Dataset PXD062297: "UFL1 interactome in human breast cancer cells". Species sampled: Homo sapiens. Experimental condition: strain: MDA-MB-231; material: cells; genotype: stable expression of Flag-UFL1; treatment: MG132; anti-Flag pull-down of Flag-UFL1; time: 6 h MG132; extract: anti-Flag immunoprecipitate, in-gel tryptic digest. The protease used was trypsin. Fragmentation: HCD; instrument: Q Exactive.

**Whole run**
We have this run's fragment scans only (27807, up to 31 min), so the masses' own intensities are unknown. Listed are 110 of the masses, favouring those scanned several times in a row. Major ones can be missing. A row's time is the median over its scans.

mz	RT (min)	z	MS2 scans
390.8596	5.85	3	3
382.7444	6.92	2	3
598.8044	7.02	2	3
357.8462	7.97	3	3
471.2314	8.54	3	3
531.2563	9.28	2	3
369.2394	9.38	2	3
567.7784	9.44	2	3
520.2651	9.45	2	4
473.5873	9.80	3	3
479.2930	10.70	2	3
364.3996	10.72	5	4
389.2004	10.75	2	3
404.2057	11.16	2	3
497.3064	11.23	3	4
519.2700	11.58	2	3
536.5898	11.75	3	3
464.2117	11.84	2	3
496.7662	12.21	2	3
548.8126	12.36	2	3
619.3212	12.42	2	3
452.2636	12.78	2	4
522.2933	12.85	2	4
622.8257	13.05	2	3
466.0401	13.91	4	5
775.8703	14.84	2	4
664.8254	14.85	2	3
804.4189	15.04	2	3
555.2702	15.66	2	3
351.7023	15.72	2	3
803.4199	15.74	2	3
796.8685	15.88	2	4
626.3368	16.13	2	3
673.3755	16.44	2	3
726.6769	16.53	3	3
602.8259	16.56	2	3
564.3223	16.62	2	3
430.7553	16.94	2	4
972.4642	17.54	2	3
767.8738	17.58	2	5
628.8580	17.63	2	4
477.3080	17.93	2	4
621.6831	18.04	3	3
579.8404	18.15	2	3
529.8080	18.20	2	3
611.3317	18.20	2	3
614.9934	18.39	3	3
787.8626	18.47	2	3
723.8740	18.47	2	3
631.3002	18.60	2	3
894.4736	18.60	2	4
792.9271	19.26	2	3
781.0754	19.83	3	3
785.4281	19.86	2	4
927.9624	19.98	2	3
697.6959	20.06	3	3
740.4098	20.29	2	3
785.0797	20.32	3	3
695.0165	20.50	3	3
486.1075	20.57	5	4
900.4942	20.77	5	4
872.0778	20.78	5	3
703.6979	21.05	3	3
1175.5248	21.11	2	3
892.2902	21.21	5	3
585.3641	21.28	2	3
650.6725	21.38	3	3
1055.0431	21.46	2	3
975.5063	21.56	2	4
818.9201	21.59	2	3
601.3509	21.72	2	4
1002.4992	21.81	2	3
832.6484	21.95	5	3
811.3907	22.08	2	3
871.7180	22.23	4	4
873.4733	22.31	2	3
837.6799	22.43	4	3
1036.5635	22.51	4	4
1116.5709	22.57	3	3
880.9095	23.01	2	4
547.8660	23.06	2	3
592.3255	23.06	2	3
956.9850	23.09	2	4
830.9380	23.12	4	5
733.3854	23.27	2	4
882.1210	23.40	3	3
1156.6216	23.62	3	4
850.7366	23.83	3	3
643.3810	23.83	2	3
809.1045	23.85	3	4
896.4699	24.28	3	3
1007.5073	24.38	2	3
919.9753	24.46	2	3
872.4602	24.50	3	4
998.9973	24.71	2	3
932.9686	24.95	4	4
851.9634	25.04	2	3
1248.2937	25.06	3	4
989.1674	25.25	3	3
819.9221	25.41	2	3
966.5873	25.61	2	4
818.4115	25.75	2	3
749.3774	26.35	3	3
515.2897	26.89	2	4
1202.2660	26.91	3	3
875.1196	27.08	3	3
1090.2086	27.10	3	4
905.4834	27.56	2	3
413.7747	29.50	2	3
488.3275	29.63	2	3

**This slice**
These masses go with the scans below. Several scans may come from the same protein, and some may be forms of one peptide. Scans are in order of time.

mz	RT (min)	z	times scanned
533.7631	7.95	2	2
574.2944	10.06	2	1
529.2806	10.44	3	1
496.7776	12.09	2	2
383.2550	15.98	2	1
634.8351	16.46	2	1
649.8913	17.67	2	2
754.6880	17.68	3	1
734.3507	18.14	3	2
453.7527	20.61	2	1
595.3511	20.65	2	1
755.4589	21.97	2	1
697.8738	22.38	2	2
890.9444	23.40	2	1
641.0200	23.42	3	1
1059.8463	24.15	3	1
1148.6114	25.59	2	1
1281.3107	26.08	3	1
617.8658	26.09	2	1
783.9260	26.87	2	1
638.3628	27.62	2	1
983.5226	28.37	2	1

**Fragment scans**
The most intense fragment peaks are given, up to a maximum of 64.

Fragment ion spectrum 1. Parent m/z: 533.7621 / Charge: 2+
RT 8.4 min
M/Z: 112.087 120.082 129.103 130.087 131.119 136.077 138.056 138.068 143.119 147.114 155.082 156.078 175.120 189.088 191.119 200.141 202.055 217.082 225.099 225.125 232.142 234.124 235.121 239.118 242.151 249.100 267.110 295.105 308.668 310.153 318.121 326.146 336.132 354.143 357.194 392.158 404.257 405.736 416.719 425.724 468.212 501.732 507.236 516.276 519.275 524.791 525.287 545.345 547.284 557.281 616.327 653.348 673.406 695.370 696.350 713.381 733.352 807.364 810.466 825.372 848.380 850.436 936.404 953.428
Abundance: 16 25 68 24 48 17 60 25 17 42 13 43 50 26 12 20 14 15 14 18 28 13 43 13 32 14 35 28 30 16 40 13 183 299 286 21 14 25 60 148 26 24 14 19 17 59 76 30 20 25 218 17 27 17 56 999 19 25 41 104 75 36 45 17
Identified fragments:
112.087: imm. R-NH3
175.120: y_1
189.088: a_2
217.082: b_2
232.142: y_2
235.121: int. HP
249.100: int. EH-H2O
267.110: int. EH
308.668: y_5²⁺
326.146: a_3
336.132: b_3-H2O
354.143: b_3
357.194: y_6²⁺
425.724: y_7²⁺
519.275: y_4
616.327: y_5
696.350: y_6-NH3
713.381: y_6
850.436: y_7
Leading candidate: SEHPPLC(+71.04)GR
Probability correct: 70%
Alternatives: nothing close
From: Splicing factor 3B subunit 3 (SF3B3, Q15393), if the peptide is right

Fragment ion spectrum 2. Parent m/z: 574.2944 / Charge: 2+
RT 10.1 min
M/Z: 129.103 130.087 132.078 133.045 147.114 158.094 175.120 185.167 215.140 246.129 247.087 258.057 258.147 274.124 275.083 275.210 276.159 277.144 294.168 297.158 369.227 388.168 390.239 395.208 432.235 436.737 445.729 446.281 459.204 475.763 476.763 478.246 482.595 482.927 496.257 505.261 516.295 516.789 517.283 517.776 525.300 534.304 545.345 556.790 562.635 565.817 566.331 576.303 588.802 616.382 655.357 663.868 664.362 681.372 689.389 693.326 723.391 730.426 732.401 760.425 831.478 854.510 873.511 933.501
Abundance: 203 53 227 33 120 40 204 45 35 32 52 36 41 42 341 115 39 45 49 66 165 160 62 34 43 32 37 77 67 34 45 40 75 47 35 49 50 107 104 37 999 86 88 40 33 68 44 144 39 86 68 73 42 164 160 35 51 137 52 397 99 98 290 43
Identified fragments:
129.103: y_1-H2O
130.087: y_1-NH3
133.045: imm. C(cam)
147.114: y_1
247.087: a_2
258.057: b_2-NH3
275.083: b_2
275.210: y_2
388.168: b_3
390.239: y_3
459.204: b_4
505.261: y_4
576.303: y_5
689.389: y_6
760.425: y_7
873.511: y_8
Leading candidate: NC(+57.02)LALADDKK
Probability correct: 99%
Alternatives: nothing close
From: Core histone macro-H2A.1 (MACROH2A1, O75367)
Further peaks fit a co-eluting peptide: ASVHTLSGHTNAVATVR/3 at m/z 574.31, with y_1 175.120, b_3 258.147, b_4 395.208, b_5 496.257, y_5 545.345, y_6 616.382, y_7 730.426, y_8 831.478

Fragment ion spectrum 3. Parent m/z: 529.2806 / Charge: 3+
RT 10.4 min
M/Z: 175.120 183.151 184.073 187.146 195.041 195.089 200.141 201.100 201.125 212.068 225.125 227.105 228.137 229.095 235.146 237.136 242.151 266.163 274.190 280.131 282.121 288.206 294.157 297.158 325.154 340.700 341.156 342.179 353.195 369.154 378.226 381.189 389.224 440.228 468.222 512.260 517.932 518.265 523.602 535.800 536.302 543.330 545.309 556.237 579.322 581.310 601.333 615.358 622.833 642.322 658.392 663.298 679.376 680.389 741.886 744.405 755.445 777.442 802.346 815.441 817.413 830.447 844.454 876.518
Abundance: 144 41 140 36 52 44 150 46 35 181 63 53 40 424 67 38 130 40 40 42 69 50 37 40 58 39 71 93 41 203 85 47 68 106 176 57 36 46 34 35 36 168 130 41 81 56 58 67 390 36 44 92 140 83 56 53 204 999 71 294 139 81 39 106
Identified fragments:
175.120: y_1
195.089: int. GH
200.141: int. NI-CO
201.100: a_2
201.125: int. IS
212.068: b_2-NH3
228.137: int. NI
229.095: b_2
235.146: y_4-NH3²⁺
237.136: int. HV
282.121: int. SGH
294.157: int. GHV
325.154: b_3-NH3
340.700: y_6²⁺
342.179: b_3
369.154: int. SSGH
381.189: int. SGHV
389.224: y_7²⁺
523.602: parent-NH3³⁺
535.800: y_10²⁺
536.302: y_10²⁺ 13C
543.330: y_5
556.237: b_6-NH3
579.322: y_11²⁺
622.833: y_12²⁺
679.376: y_13²⁺
680.389: y_6
777.442: y_7
876.518: y_8
Leading candidate: NNISSGHVPHGPLTR
Probability correct: 99%
Alternatives: nothing close
From: Double-stranded RNA-binding protein Staufen homolog 1 (STAU1, O95793)

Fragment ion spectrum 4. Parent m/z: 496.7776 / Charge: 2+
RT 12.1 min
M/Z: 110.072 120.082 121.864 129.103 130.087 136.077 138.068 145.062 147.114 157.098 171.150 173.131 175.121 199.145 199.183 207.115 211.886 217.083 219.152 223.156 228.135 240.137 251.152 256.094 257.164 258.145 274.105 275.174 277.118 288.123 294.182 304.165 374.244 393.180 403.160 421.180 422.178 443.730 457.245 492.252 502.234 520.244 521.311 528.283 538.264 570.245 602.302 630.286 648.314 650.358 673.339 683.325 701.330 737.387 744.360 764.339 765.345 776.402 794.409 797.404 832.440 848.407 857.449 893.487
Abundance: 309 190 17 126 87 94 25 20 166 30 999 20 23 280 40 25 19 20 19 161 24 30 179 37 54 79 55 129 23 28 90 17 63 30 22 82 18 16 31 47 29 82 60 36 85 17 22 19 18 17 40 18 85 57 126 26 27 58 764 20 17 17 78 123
Identified fragments:
120.082: imm. F
129.103: y_1-H2O
130.087: y_1-NH3
145.062: int. GS
147.114: y_1
157.098: int. VG
171.150: a_2
199.145: b_2
217.083: int. SE
228.135: int. VQ
256.094: int. GSE-H2O
257.164: y_2-H2O
258.145: y_2-NH3
274.105: int. GSE
275.174: y_2
277.118: int. EF
374.244: y_3
521.311: y_4
650.358: y_5
737.387: y_6
776.402: y_7-H2O
794.409: y_7
Leading candidate: VVGSEFVQK
Probability correct: 99%
Alternatives: nothing close
From: 26S proteasome regulatory subunit 6B (PSMC4, P43686)
Further peaks fit a co-eluting peptide: HLTDAYFK/2 at m/z 497.76, with b_2 251.152, y_2 294.182, y_3 457.245, y_4 528.283, b_5 538.264, b_6 701.330, y_6 744.360, y_7 857.449

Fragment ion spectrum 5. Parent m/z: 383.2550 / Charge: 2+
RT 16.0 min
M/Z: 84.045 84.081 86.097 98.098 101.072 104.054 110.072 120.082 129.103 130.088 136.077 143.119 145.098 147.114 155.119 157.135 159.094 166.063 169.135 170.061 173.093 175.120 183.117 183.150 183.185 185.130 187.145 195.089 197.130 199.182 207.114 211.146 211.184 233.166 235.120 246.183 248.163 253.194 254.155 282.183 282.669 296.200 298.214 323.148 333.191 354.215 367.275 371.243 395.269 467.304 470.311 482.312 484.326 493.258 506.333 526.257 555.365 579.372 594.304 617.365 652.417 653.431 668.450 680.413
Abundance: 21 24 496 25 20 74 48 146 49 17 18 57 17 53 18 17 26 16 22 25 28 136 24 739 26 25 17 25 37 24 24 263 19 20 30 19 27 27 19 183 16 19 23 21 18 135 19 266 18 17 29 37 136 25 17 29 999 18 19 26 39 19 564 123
Identified fragments:
86.097: imm. L/I
157.135: int. LA-CO
169.135: int. PV-CO
175.120: y_1
183.150: a_2
185.130: int. LA
197.130: int. PV
211.146: b_2
282.183: b_3
298.214: int. LAL
354.215: y_3-NH3
367.275: a_4
371.243: y_3
395.269: b_4
467.304: y_4-NH3
484.326: y_4
555.365: y_5
668.450: y_6
Leading candidate: PLALPVR
Probability correct: 95%
Alternatives: nothing close
From: Phosphatidylinositol 3-kinase catalytic subunit type 3 (PIK3C3, Q8NEB9) (or a close relative)

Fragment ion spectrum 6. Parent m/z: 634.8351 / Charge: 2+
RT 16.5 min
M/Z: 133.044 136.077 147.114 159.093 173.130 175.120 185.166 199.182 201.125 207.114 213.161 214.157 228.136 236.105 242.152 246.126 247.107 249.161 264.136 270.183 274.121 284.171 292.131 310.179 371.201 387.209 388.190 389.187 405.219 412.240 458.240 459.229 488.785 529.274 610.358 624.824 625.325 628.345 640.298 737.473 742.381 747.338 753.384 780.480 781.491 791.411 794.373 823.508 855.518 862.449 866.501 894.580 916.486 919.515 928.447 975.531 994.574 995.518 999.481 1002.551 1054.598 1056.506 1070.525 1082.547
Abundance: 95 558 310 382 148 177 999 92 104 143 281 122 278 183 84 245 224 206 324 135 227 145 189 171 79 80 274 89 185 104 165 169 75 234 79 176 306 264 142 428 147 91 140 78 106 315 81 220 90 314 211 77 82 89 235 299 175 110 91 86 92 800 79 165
Identified fragments:
136.077: imm. Y
147.114: y_1
185.166: a_2
213.161: b_2
242.152: int. IGA
270.183: b_3
310.179: y_2
742.381: y_6
928.447: y_8
999.481: y_9
1056.506: y_10
Leading candidate: VIGAGEFGEVYK
Probability correct: 99%
Alternatives: nothing close
From: Ephrin type-A receptor 2 (EPHA2, P29317) (or a close relative)

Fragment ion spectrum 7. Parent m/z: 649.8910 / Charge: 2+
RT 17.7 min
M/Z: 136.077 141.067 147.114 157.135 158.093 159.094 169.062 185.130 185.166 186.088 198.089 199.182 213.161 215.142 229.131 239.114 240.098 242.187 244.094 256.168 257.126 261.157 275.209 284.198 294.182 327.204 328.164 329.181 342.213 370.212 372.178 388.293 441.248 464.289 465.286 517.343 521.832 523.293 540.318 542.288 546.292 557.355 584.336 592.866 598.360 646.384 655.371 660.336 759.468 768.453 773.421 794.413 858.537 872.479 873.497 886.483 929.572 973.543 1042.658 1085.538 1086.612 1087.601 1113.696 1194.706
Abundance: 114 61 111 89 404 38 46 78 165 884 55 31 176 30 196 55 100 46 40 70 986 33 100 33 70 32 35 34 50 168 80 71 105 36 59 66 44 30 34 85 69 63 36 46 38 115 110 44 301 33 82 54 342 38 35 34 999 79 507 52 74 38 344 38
Identified fragments:
147.114: y_1
157.135: int. AI-CO
158.093: a_2
169.062: b_2-NH3
185.130: int. AI
185.166: int. VL-CO
186.088: b_2
213.161: int. VL
229.131: a_3
239.114: b_3-H2O
240.098: b_3-NH3
242.187: int. LK
256.168: int. AAI
257.126: b_3
275.209: y_2
284.198: int. IAV
327.204: int. AAIA
342.213: a_4
370.212: b_4
372.178: int. LEE
388.293: y_3
441.248: b_5
465.286: y_8²⁺
517.343: y_4
521.832: y_9²⁺
523.293: b_6-NH3
540.318: b_6
557.355: y_10²⁺
592.866: y_11²⁺
646.384: y_5
759.468: y_6
858.537: y_7
929.572: y_8
1042.658: y_9
1113.696: y_10
Leading candidate: NAAIAVLEELKK
Probability correct: 99%
Alternatives: nothing close
From: Double-stranded RNA-binding protein Staufen homolog 1 (STAU1, O95793)

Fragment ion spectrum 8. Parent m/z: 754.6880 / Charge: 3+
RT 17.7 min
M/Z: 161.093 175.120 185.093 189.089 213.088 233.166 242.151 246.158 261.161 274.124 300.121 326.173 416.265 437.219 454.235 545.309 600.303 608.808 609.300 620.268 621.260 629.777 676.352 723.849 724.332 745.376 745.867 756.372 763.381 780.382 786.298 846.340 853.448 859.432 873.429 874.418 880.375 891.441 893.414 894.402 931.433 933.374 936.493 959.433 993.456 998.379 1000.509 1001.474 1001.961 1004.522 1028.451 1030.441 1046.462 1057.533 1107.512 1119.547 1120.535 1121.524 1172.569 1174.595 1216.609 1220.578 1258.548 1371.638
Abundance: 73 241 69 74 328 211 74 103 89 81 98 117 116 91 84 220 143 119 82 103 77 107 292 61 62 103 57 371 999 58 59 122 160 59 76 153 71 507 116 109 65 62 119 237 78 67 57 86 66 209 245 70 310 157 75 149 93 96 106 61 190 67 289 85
Identified fragments:
175.120: y_1
185.093: int. SP
213.088: int. PD
233.166: a_2
242.151: int. LQ
261.161: b_2
300.121: int. SPD
326.173: int. PDL
416.265: y_3
437.219: y_7-H2O²⁺
454.235: int. PDLQ
545.309: y_4
600.303: y_10-NH3²⁺
608.808: y_10²⁺
629.777: b_11²⁺
676.352: y_5
745.376: y_6-H2O
763.381: y_6
846.340: b_7
873.429: y_7-H2O
874.418: y_7-NH3
891.441: y_7
931.433: a_8
959.433: b_8
1004.522: y_8
1028.451: b_9-H2O
1046.462: b_9
1119.547: y_9
1216.609: y_10
1258.548: b_11
1371.638: b_12
Leading candidate: IFC(+57.02)C(+71.04)HGGLSPDLQSMEQIR
Probability correct: 70%
Alternatives: nothing close
From: Serine/threonine-protein phosphatase PP1-alpha catalytic subunit (PPP1CA, P62136) (or a close relative), if the peptide is right

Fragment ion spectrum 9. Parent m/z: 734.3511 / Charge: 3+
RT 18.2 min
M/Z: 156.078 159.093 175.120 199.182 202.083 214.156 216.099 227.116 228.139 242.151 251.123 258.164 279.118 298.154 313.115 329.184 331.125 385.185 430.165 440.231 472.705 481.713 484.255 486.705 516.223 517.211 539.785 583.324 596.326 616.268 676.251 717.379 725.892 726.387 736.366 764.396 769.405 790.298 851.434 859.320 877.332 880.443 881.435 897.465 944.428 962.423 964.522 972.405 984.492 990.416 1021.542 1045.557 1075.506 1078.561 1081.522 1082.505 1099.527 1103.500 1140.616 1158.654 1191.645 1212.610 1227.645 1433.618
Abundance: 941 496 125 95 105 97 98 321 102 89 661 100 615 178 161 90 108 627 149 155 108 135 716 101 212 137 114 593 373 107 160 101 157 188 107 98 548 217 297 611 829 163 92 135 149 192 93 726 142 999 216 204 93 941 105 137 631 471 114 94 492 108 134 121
Identified fragments:
159.093: imm. W
430.165: b_8-NH3²⁺
539.785: y_10²⁺
764.396: y_6
851.434: y_7
859.320: b_8-NH3
964.522: y_8
1021.542: y_9
1078.561: y_10
Leading candidate: N(+0.98)EEDAGKMFVGGLSWDTSKK via the M+1 peak
Probability correct: 65%
Alternatives: nothing close
From: Heterogeneous nuclear ribonucleoprotein A/B (HNRNPAB, Q99729), if the peptide is right

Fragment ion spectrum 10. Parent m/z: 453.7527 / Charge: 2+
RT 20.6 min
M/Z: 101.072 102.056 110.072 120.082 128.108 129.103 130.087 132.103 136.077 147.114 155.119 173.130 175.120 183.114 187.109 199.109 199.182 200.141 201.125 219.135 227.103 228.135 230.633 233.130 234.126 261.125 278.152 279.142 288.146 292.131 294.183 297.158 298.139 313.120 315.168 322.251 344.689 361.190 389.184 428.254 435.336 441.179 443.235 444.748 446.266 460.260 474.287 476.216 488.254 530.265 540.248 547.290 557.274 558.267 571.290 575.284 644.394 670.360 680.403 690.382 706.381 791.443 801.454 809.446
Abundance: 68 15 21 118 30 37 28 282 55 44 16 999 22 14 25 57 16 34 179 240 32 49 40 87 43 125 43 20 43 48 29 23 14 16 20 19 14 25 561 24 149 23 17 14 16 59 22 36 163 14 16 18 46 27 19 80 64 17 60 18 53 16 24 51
Identified fragments:
102.056: imm. E
120.082: imm. F
129.103: y_1-H2O
130.087: y_1-NH3
147.114: y_1
199.109: a_2
227.103: b_2
294.183: y_2
444.748: parent-H2O²⁺
680.403: y_6
809.446: y_7
Leading candidate: PESSLVFK
Probability correct: 50%
Alternatives: nothing close

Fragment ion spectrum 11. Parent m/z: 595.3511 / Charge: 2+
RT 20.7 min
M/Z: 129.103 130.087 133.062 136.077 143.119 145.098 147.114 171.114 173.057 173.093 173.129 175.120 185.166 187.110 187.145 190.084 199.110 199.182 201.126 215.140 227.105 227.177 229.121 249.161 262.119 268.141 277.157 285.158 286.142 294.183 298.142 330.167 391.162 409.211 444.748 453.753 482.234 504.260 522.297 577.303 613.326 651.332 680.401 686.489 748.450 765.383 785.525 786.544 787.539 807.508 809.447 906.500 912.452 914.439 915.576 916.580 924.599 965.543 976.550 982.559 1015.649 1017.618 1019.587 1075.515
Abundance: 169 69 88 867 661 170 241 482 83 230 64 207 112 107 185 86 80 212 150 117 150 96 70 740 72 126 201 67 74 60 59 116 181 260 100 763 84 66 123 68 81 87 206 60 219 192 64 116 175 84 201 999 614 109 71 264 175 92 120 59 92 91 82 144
Identified fragments:
129.103: y_1-H2O
130.087: y_1-NH3
143.119: a_2
147.114: y_1
171.114: b_2
277.157: y_2-NH3
294.183: y_2
444.748: y_8-H2O²⁺
453.753: y_8²⁺
613.326: int. PETATL
680.401: y_6
809.447: y_7
906.500: y_8
1019.587: y_9
Leading candidate: GIIPETATLFK
Probability correct: 99%
Alternatives: nothing close
From: Phosphatidylinositol 3-kinase catalytic subunit type 3 (PIK3C3, Q8NEB9)

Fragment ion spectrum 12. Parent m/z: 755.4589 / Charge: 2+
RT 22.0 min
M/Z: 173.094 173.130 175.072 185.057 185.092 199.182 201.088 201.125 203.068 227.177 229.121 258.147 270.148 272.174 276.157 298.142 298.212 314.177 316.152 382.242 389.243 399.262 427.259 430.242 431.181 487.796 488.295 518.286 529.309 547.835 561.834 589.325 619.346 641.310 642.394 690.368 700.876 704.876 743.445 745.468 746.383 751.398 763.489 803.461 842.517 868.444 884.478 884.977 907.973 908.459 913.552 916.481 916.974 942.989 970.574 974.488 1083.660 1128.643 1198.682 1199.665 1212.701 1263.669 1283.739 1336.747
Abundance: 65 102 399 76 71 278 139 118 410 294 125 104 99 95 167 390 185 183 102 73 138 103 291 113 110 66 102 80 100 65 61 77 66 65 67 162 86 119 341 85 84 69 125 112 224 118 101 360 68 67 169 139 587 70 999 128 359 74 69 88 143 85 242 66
Identified fragments:
199.182: a_2
227.177: b_2
258.147: int. VSA
272.174: y_2
298.212: b_3
399.262: a_4
427.259: b_4
430.242: y_4
529.309: y_5
642.394: y_6
743.445: y_7
842.517: y_8
913.552: y_9
970.574: y_10
1083.660: y_11
1212.701: y_12
1283.739: y_13
Leading candidate: LLAEIGAVTLVSAPR
Probability correct: 99%
Alternatives: nothing close
From: tRNA-splicing endonuclease subunit Sen34 (TSEN34, Q9BSV6)

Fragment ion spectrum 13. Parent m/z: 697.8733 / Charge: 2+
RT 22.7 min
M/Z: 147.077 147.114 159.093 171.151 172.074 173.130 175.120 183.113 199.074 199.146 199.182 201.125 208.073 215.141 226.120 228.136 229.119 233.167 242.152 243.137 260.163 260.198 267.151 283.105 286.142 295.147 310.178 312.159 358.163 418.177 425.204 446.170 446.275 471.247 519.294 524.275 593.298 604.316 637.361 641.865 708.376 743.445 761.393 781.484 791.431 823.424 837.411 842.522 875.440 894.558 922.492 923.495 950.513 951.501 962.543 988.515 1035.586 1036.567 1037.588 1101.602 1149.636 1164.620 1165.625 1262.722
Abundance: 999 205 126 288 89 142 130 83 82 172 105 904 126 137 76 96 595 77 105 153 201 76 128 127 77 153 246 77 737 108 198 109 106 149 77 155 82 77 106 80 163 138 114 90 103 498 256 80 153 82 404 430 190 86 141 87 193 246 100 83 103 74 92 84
Identified fragments:
147.077: y_1
159.093: imm. W
171.151: a_2
199.146: b_2
242.152: y_2-H2O
243.137: y_2-NH3
260.163: y_2
604.316: y_5
791.431: b_7
Leading candidate: VVYTSLQWASLQ
Probability correct: 90%
Alternatives: nothing close
From: tRNA-splicing endonuclease subunit Sen34 (TSEN34, Q9BSV6)

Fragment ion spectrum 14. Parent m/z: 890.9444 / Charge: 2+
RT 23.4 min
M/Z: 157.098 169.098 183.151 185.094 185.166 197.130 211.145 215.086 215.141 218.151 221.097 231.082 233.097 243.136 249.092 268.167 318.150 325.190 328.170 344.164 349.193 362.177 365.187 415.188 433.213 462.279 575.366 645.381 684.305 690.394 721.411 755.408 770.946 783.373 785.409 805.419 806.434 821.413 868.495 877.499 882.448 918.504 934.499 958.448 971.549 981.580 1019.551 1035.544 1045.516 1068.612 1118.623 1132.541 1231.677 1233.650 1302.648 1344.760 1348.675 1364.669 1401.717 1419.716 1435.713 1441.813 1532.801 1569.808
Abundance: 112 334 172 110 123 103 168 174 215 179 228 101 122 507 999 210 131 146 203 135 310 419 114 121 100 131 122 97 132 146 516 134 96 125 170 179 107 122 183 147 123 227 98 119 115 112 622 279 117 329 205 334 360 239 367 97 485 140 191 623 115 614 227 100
Identified fragments:
185.094: b_2-CH4SO
197.130: int. TL-H2O
215.141: int. TL
218.151: y_2
221.097: a_2
231.082: b_2-H2O
249.092: b_2
344.164: b_3-H2O
349.193: y_3
362.177: b_3
415.188: int. LADD
433.213: b_4
462.279: y_4
575.366: y_5
690.394: y_6
805.419: y_7
918.504: y_8
1019.551: y_9
1118.623: y_10
1233.650: y_11
1348.675: y_12
1401.717: y_13-H2O
1419.716: y_13
1532.801: y_14
Leading candidate: M(+15.99)TLADDVTLDDLIMAK
Probability correct: 99%
Alternatives: nothing close
From: 26S proteasome regulatory subunit 4 (PSMC1, P62191)

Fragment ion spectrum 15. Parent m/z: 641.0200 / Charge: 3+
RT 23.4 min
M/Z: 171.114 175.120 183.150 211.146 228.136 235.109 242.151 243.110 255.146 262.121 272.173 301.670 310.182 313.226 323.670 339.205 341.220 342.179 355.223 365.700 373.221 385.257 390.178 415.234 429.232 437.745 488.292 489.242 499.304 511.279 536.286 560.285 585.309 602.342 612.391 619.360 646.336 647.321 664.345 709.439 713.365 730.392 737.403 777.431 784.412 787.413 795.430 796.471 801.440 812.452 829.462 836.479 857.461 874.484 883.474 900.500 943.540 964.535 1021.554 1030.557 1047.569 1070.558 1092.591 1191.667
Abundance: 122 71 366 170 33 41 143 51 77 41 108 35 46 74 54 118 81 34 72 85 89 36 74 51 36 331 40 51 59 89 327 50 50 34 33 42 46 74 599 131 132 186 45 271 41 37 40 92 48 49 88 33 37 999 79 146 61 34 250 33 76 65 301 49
Identified fragments:
171.114: b_2
175.120: y_1
183.150: int. PL-CO
211.146: int. PL
228.136: int. QV
242.151: b_3
243.110: int. NQ
255.146: y_2-NH3
262.121: int. FN
272.173: y_2
313.226: a_4
323.670: y_5-H2O²⁺
339.205: int. PLQ
341.220: b_4
342.179: int. NQV
373.221: y_3
390.178: int. FNQ
415.234: int. VAFP
429.232: y_7-NH3²⁺
437.745: y_7²⁺
488.292: b_5
511.279: y_8²⁺
536.286: y_4
585.309: b_6-NH3
646.336: y_5-H2O
647.321: y_5-NH3
664.345: y_5
713.365: b_7-NH3
730.392: b_7
777.431: y_6
829.462: b_8
857.461: y_7-NH3
874.484: y_7
883.474: b_9-NH3
900.500: b_9
1021.554: y_8
1047.569: b_10
1092.591: y_9
1191.667: y_10
Leading candidate: LGAVFNQVAFPLQYTPR
Probability correct: 99%
Alternatives: nothing close
From: Splicing factor 3B subunit 3 (SF3B3, Q15393)

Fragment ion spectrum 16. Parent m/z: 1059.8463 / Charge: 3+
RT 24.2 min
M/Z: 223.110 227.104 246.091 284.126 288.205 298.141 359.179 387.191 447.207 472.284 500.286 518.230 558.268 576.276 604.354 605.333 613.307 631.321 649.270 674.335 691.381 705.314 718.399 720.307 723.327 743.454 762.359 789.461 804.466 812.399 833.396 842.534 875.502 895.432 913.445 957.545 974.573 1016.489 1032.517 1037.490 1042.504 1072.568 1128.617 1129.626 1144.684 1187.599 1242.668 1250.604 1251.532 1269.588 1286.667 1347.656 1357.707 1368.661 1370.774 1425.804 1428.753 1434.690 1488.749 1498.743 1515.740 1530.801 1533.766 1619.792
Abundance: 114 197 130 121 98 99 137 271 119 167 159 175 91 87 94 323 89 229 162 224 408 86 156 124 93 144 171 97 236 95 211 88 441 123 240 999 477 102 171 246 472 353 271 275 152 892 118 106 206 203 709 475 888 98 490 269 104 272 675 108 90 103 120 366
Identified fragments:
223.110: a_2
284.126: int. PEG
288.205: y_2
576.276: b_5-H2O
604.354: y_5
691.381: y_6
705.314: b_6-H2O
723.327: b_6
804.466: y_7
875.502: y_8
957.545: y_9-NH3
974.573: y_9
1144.684: y_11
1370.774: y_13
1530.801: y_14
Leading candidate: SYETLEFASGFASEQC(+57.02)PEGIVAISTNTLR
Probability correct: 90%
Alternatives: nothing close
From: Splicing factor 3B subunit 3 (SF3B3, Q15393)

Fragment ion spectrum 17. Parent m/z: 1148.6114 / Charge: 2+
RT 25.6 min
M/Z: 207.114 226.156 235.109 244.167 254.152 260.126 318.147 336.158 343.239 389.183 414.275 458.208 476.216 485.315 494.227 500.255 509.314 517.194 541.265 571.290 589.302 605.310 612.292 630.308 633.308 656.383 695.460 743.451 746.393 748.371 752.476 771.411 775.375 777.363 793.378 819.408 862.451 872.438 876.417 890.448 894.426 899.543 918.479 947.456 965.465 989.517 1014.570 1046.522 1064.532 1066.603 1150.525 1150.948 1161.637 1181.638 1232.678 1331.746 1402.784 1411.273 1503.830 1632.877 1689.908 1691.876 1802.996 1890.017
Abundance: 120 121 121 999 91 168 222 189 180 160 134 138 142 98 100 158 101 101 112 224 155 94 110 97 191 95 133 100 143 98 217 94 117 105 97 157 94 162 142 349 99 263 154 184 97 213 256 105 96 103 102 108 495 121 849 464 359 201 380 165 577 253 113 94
Identified fragments:
207.114: a_2
226.156: y_2-H2O
235.109: b_2
244.167: y_2
260.126: int. TAS
318.147: b_3-H2O
336.158: b_3
343.239: y_3
389.183: b_4-H2O
414.275: y_4
476.216: b_5-H2O
485.315: y_5
494.227: b_5
589.302: b_6-H2O
752.476: y_8
775.375: b_8-H2O
793.378: b_8
876.417: b_9-H2O
894.426: b_9
899.543: y_9
947.456: b_10-H2O
965.465: b_10
1014.570: y_10
1046.522: b_11-H2O
1064.532: b_11
1161.637: y_11
1232.678: y_12
1331.746: y_13
1402.784: y_14
1503.830: y_15
1632.877: y_16
1689.908: y_17
1802.996: y_18
1890.017: y_19
Leading candidate: AYTASLGETAVAFDFGPLAAVPK
Probability correct: 90%
Alternatives: nothing close
From: Nuclear pore complex protein Nup88 (NUP88, Q99567)

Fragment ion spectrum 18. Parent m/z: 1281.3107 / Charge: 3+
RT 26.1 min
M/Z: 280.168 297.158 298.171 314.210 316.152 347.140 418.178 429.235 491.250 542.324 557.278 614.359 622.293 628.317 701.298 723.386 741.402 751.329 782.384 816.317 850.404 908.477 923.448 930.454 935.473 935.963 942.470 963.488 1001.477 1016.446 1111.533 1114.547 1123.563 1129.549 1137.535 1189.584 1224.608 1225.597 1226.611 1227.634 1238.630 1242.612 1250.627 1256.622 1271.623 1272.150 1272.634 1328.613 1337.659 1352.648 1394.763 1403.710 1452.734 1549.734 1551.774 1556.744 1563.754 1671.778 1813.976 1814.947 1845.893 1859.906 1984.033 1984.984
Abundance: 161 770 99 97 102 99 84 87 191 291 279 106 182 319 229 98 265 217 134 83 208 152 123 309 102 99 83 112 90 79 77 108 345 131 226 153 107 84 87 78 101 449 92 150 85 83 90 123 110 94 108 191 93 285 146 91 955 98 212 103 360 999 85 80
Identified fragments:
297.158: int. PAQ
314.210: b_3
316.152: int. SLD
347.140: int. SMQ
418.178: int. SMQA
429.235: int. ISLD
491.250: y_5
542.324: b_5
557.278: int. PLSMQ
622.293: y_6
628.317: int. PLSMQA
701.298: int. PSDC(+57.02)LQ
751.329: y_7
782.384: y_14²⁺
850.404: y_8
930.454: y_17²⁺
963.488: y_9
1001.477: b_9
1114.547: b_10
1137.535: y_10
1224.608: b_11-H2O
1225.597: b_11-NH3
1226.611: b_11-NH3 13C
1242.612: b_11
1250.627: y_11
1337.659: y_12
1452.734: b_13
1549.734: y_28-H2O²⁺
1563.754: y_14
1859.906: y_17
Leading candidate: IISLDPSDC(+57.02)LQPLSMQALPAQPESLC(+71.04)IVEMGGTEK
Probability correct: 40%
Alternatives: nothing close
From: Splicing factor 3B subunit 3 (SF3B3, Q15393), if the peptide is right

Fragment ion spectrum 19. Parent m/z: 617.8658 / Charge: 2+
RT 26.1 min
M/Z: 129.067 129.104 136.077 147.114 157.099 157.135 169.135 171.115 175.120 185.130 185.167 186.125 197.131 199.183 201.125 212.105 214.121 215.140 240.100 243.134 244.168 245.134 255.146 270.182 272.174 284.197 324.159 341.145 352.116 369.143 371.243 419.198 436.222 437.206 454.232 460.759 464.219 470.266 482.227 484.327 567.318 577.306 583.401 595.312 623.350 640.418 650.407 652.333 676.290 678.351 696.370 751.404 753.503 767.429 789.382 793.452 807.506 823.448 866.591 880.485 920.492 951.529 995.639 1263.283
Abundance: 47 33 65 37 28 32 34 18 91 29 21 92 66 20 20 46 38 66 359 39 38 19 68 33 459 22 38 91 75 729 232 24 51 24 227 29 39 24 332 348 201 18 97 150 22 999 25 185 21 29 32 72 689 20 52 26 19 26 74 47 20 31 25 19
Identified fragments:
129.104: int. GV-CO
157.099: int. GV
169.135: int. VP-CO
171.115: int. LG
175.120: y_1
197.131: int. VP
212.105: a_2
215.140: int. EI-CO
240.100: b_2
243.134: int. EI
255.146: y_2-NH3
270.182: int. LGV
272.174: y_2
284.197: int. ILG
341.145: a_3
352.116: b_3-NH3
369.143: b_3
371.243: y_3
454.232: a_4
464.219: b_4-H2O
482.227: b_4
484.327: y_4
567.318: a_5
577.306: b_5-H2O
583.401: y_5
595.312: b_5
640.418: y_6
652.333: b_6
751.404: b_7
753.503: y_7
866.591: y_8
995.639: y_9
Leading candidate: (-17.03)-QQEILGVLVPR
Probability correct: 99%
Alternatives: nothing close
From: Telomere length regulation protein TEL2 homolog (TELO2, Q9Y4R8)

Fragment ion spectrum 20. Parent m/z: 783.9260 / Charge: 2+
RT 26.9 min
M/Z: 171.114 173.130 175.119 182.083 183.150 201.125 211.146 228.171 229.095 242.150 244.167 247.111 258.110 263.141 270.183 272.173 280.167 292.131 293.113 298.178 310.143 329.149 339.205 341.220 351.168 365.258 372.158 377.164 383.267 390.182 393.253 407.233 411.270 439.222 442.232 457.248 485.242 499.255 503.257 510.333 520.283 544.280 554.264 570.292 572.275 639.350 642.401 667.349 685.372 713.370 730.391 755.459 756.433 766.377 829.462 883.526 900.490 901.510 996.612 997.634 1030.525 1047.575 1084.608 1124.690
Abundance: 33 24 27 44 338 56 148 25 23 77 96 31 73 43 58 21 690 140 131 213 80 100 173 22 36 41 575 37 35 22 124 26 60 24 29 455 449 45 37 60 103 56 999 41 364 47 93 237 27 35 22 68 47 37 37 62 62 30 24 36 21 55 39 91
Compared with scan 15, the neutral mass is about 354.20 Da lighter. Shared peaks include that scan's b_2, b_3, b_4, b_7, b_8, b_9 and b_10. Shifted by that mass: that scan's y_4 to 182.083 (y_1 here), y_5 to 310.143 (y_2 here), y_7 to 520.283 (y_4 here), y_8 to 667.349 (y_5 here).
Identified fragments:
171.114: b_2
182.083: y_1
242.150: b_3
292.131: y_2-H2O
293.113: y_2-NH3
310.143: y_2
341.220: b_4
503.257: y_4-NH3
520.283: y_4
667.349: y_5
713.370: b_7-NH3
730.391: b_7
829.462: b_8
900.490: b_9
1030.525: b_10-NH3
1047.575: b_10
Leading candidate: LGAVFNQVAFPLQY
Probability correct: 90%
Alternatives: nothing close
From: Splicing factor 3B subunit 3 (SF3B3, Q15393)

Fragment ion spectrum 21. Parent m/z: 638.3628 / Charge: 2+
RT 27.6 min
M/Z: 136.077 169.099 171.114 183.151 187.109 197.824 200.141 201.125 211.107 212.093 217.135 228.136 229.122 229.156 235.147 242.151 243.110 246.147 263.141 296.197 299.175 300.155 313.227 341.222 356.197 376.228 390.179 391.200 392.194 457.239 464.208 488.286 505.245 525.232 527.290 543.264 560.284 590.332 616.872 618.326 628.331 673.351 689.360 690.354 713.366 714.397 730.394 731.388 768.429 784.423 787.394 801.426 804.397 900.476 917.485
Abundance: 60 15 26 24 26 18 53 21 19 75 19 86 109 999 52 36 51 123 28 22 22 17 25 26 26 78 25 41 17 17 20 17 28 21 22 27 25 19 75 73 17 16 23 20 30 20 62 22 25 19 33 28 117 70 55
Compared with scan 20, this peptide measures about 291.13 Da lighter. The peaks in common include scan 20's b_2, b_3, b_4 and b_7. Moved by the same mass: that scan's y_4 to 229.156 (y_2 here), y_5 to 376.228 (y_3 here).
Identified fragments:
171.114: b_2
200.141: int. QV-CO
228.136: int. QV
229.156: y_2
242.151: b_3
243.110: int. NQ
299.175: int. QVA
313.227: a_4
341.222: b_4
376.228: y_3
390.179: int. FNQ
488.286: b_5
713.366: b_7-NH3
730.394: b_7
Leading candidate: LGAVFNQVAFPL
Probability correct: 99%
Alternatives: nothing close
From: Splicing factor 3B subunit 3 (SF3B3, Q15393)

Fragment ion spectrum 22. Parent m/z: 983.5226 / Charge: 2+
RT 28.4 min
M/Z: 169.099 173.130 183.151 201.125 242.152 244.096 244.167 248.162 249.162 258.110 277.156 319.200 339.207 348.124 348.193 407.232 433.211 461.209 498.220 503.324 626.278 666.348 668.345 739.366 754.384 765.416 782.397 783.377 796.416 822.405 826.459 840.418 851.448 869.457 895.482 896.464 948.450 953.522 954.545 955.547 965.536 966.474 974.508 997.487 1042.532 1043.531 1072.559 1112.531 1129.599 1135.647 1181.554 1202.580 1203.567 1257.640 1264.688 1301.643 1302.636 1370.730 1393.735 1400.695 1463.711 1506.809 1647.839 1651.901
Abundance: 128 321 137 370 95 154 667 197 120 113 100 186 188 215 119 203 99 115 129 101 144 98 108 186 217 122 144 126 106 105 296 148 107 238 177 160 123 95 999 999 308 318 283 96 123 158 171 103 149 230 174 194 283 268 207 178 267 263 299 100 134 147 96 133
Identified fragments:
244.096: b_2
248.162: y_2
319.200: y_3
503.324: y_5
826.459: y_15²⁺
974.508: parent-H2O²⁺
997.487: y_9
1257.640: y_11
1370.730: y_12
1463.711: b_13
1647.839: b_15
1651.901: y_15
Leading candidate: ENAPAIIFIDEIDAIATK plus a sodium ion in place of a proton (+21.982 Da), site not determined
Probability correct: 40%
Alternatives: nothing close
From: 26S proteasome regulatory subunit 6B (PSMC4, P43686), if the peptide is right

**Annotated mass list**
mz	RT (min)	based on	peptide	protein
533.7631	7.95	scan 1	SEHPPLC(+71.04)GR (uncertain)	SF3B3, if the peptide is right
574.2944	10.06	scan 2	NC(+57.02)LALADDKK	MACROH2A1
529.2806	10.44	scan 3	NNISSGHVPHGPLTR	STAU1
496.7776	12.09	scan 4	VVGSEFVQK	PSMC4
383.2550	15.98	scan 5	PLALPVR	PIK3C3 (or a close relative)
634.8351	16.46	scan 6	VIGAGEFGEVYK	EPHA2 (or a close relative)
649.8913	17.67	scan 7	NAAIAVLEELKK	STAU1
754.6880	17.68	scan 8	IFC(+57.02)C(+71.04)HGGLSPDLQSMEQIR (uncertain)	PPP1CA (or a close relative), if the peptide is right
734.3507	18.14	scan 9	N(+0.98)EEDAGKMFVGGLSWDTSKK via the M+1 peak (uncertain)	HNRNPAB, if the peptide is right
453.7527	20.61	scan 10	PESSLVFK (uncertain)	-
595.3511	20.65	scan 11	GIIPETATLFK	PIK3C3
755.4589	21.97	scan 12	LLAEIGAVTLVSAPR	TSEN34
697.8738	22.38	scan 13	VVYTSLQWASLQ	TSEN34
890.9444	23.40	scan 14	M(+15.99)TLADDVTLDDLIMAK	PSMC1
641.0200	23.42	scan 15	LGAVFNQVAFPLQYTPR	SF3B3
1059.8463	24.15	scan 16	SYETLEFASGFASEQC(+57.02)PEGIVAISTNTLR	SF3B3
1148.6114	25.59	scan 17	AYTASLGETAVAFDFGPLAAVPK	NUP88
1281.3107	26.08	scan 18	IISLDPSDC(+57.02)LQPLSMQALPAQPESLC(+71.04)IVEMGGTEK (only a guess)	SF3B3, if the peptide is right
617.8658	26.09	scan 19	(-17.03)-QQEILGVLVPR	TELO2
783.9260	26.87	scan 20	LGAVFNQVAFPLQY	SF3B3
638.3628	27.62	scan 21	LGAVFNQVAFPL	SF3B3
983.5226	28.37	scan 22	ENAPAIIFIDEIDAIATK with a sodium ion in place of a proton (+21.982 Da); the site is not settled (only a guess)	PSMC4, if the peptide is right

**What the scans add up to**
- Scans 3 and 7: 2 peptides of Double-stranded RNA-binding protein Staufen homolog 1 (STAU1, O95793). These scans cover residues 240-251 and 474-488 of its 577 residues.
- Scans 5 and 11: 2 peptides of Phosphatidylinositol 3-kinase catalytic subunit type 3 (PIK3C3, Q8NEB9). These scans cover residues 69-75 and 603-613 of its 887 residues. 1 of the peptides could also come from a close relative.
- Scans 12 and 13: 2 peptides of tRNA-splicing endonuclease subunit Sen34 (TSEN34, Q9BSV6). These scans cover residues 59-73 and 299-310 of its 310 residues.
- Scans 15, 16, 20 and 21: 4 peptides of Splicing factor 3B subunit 3 (SF3B3, Q15393). These scans cover residues 735-763 and 770-786 of its 1217 residues. Scans 1 and 18 may belong here too.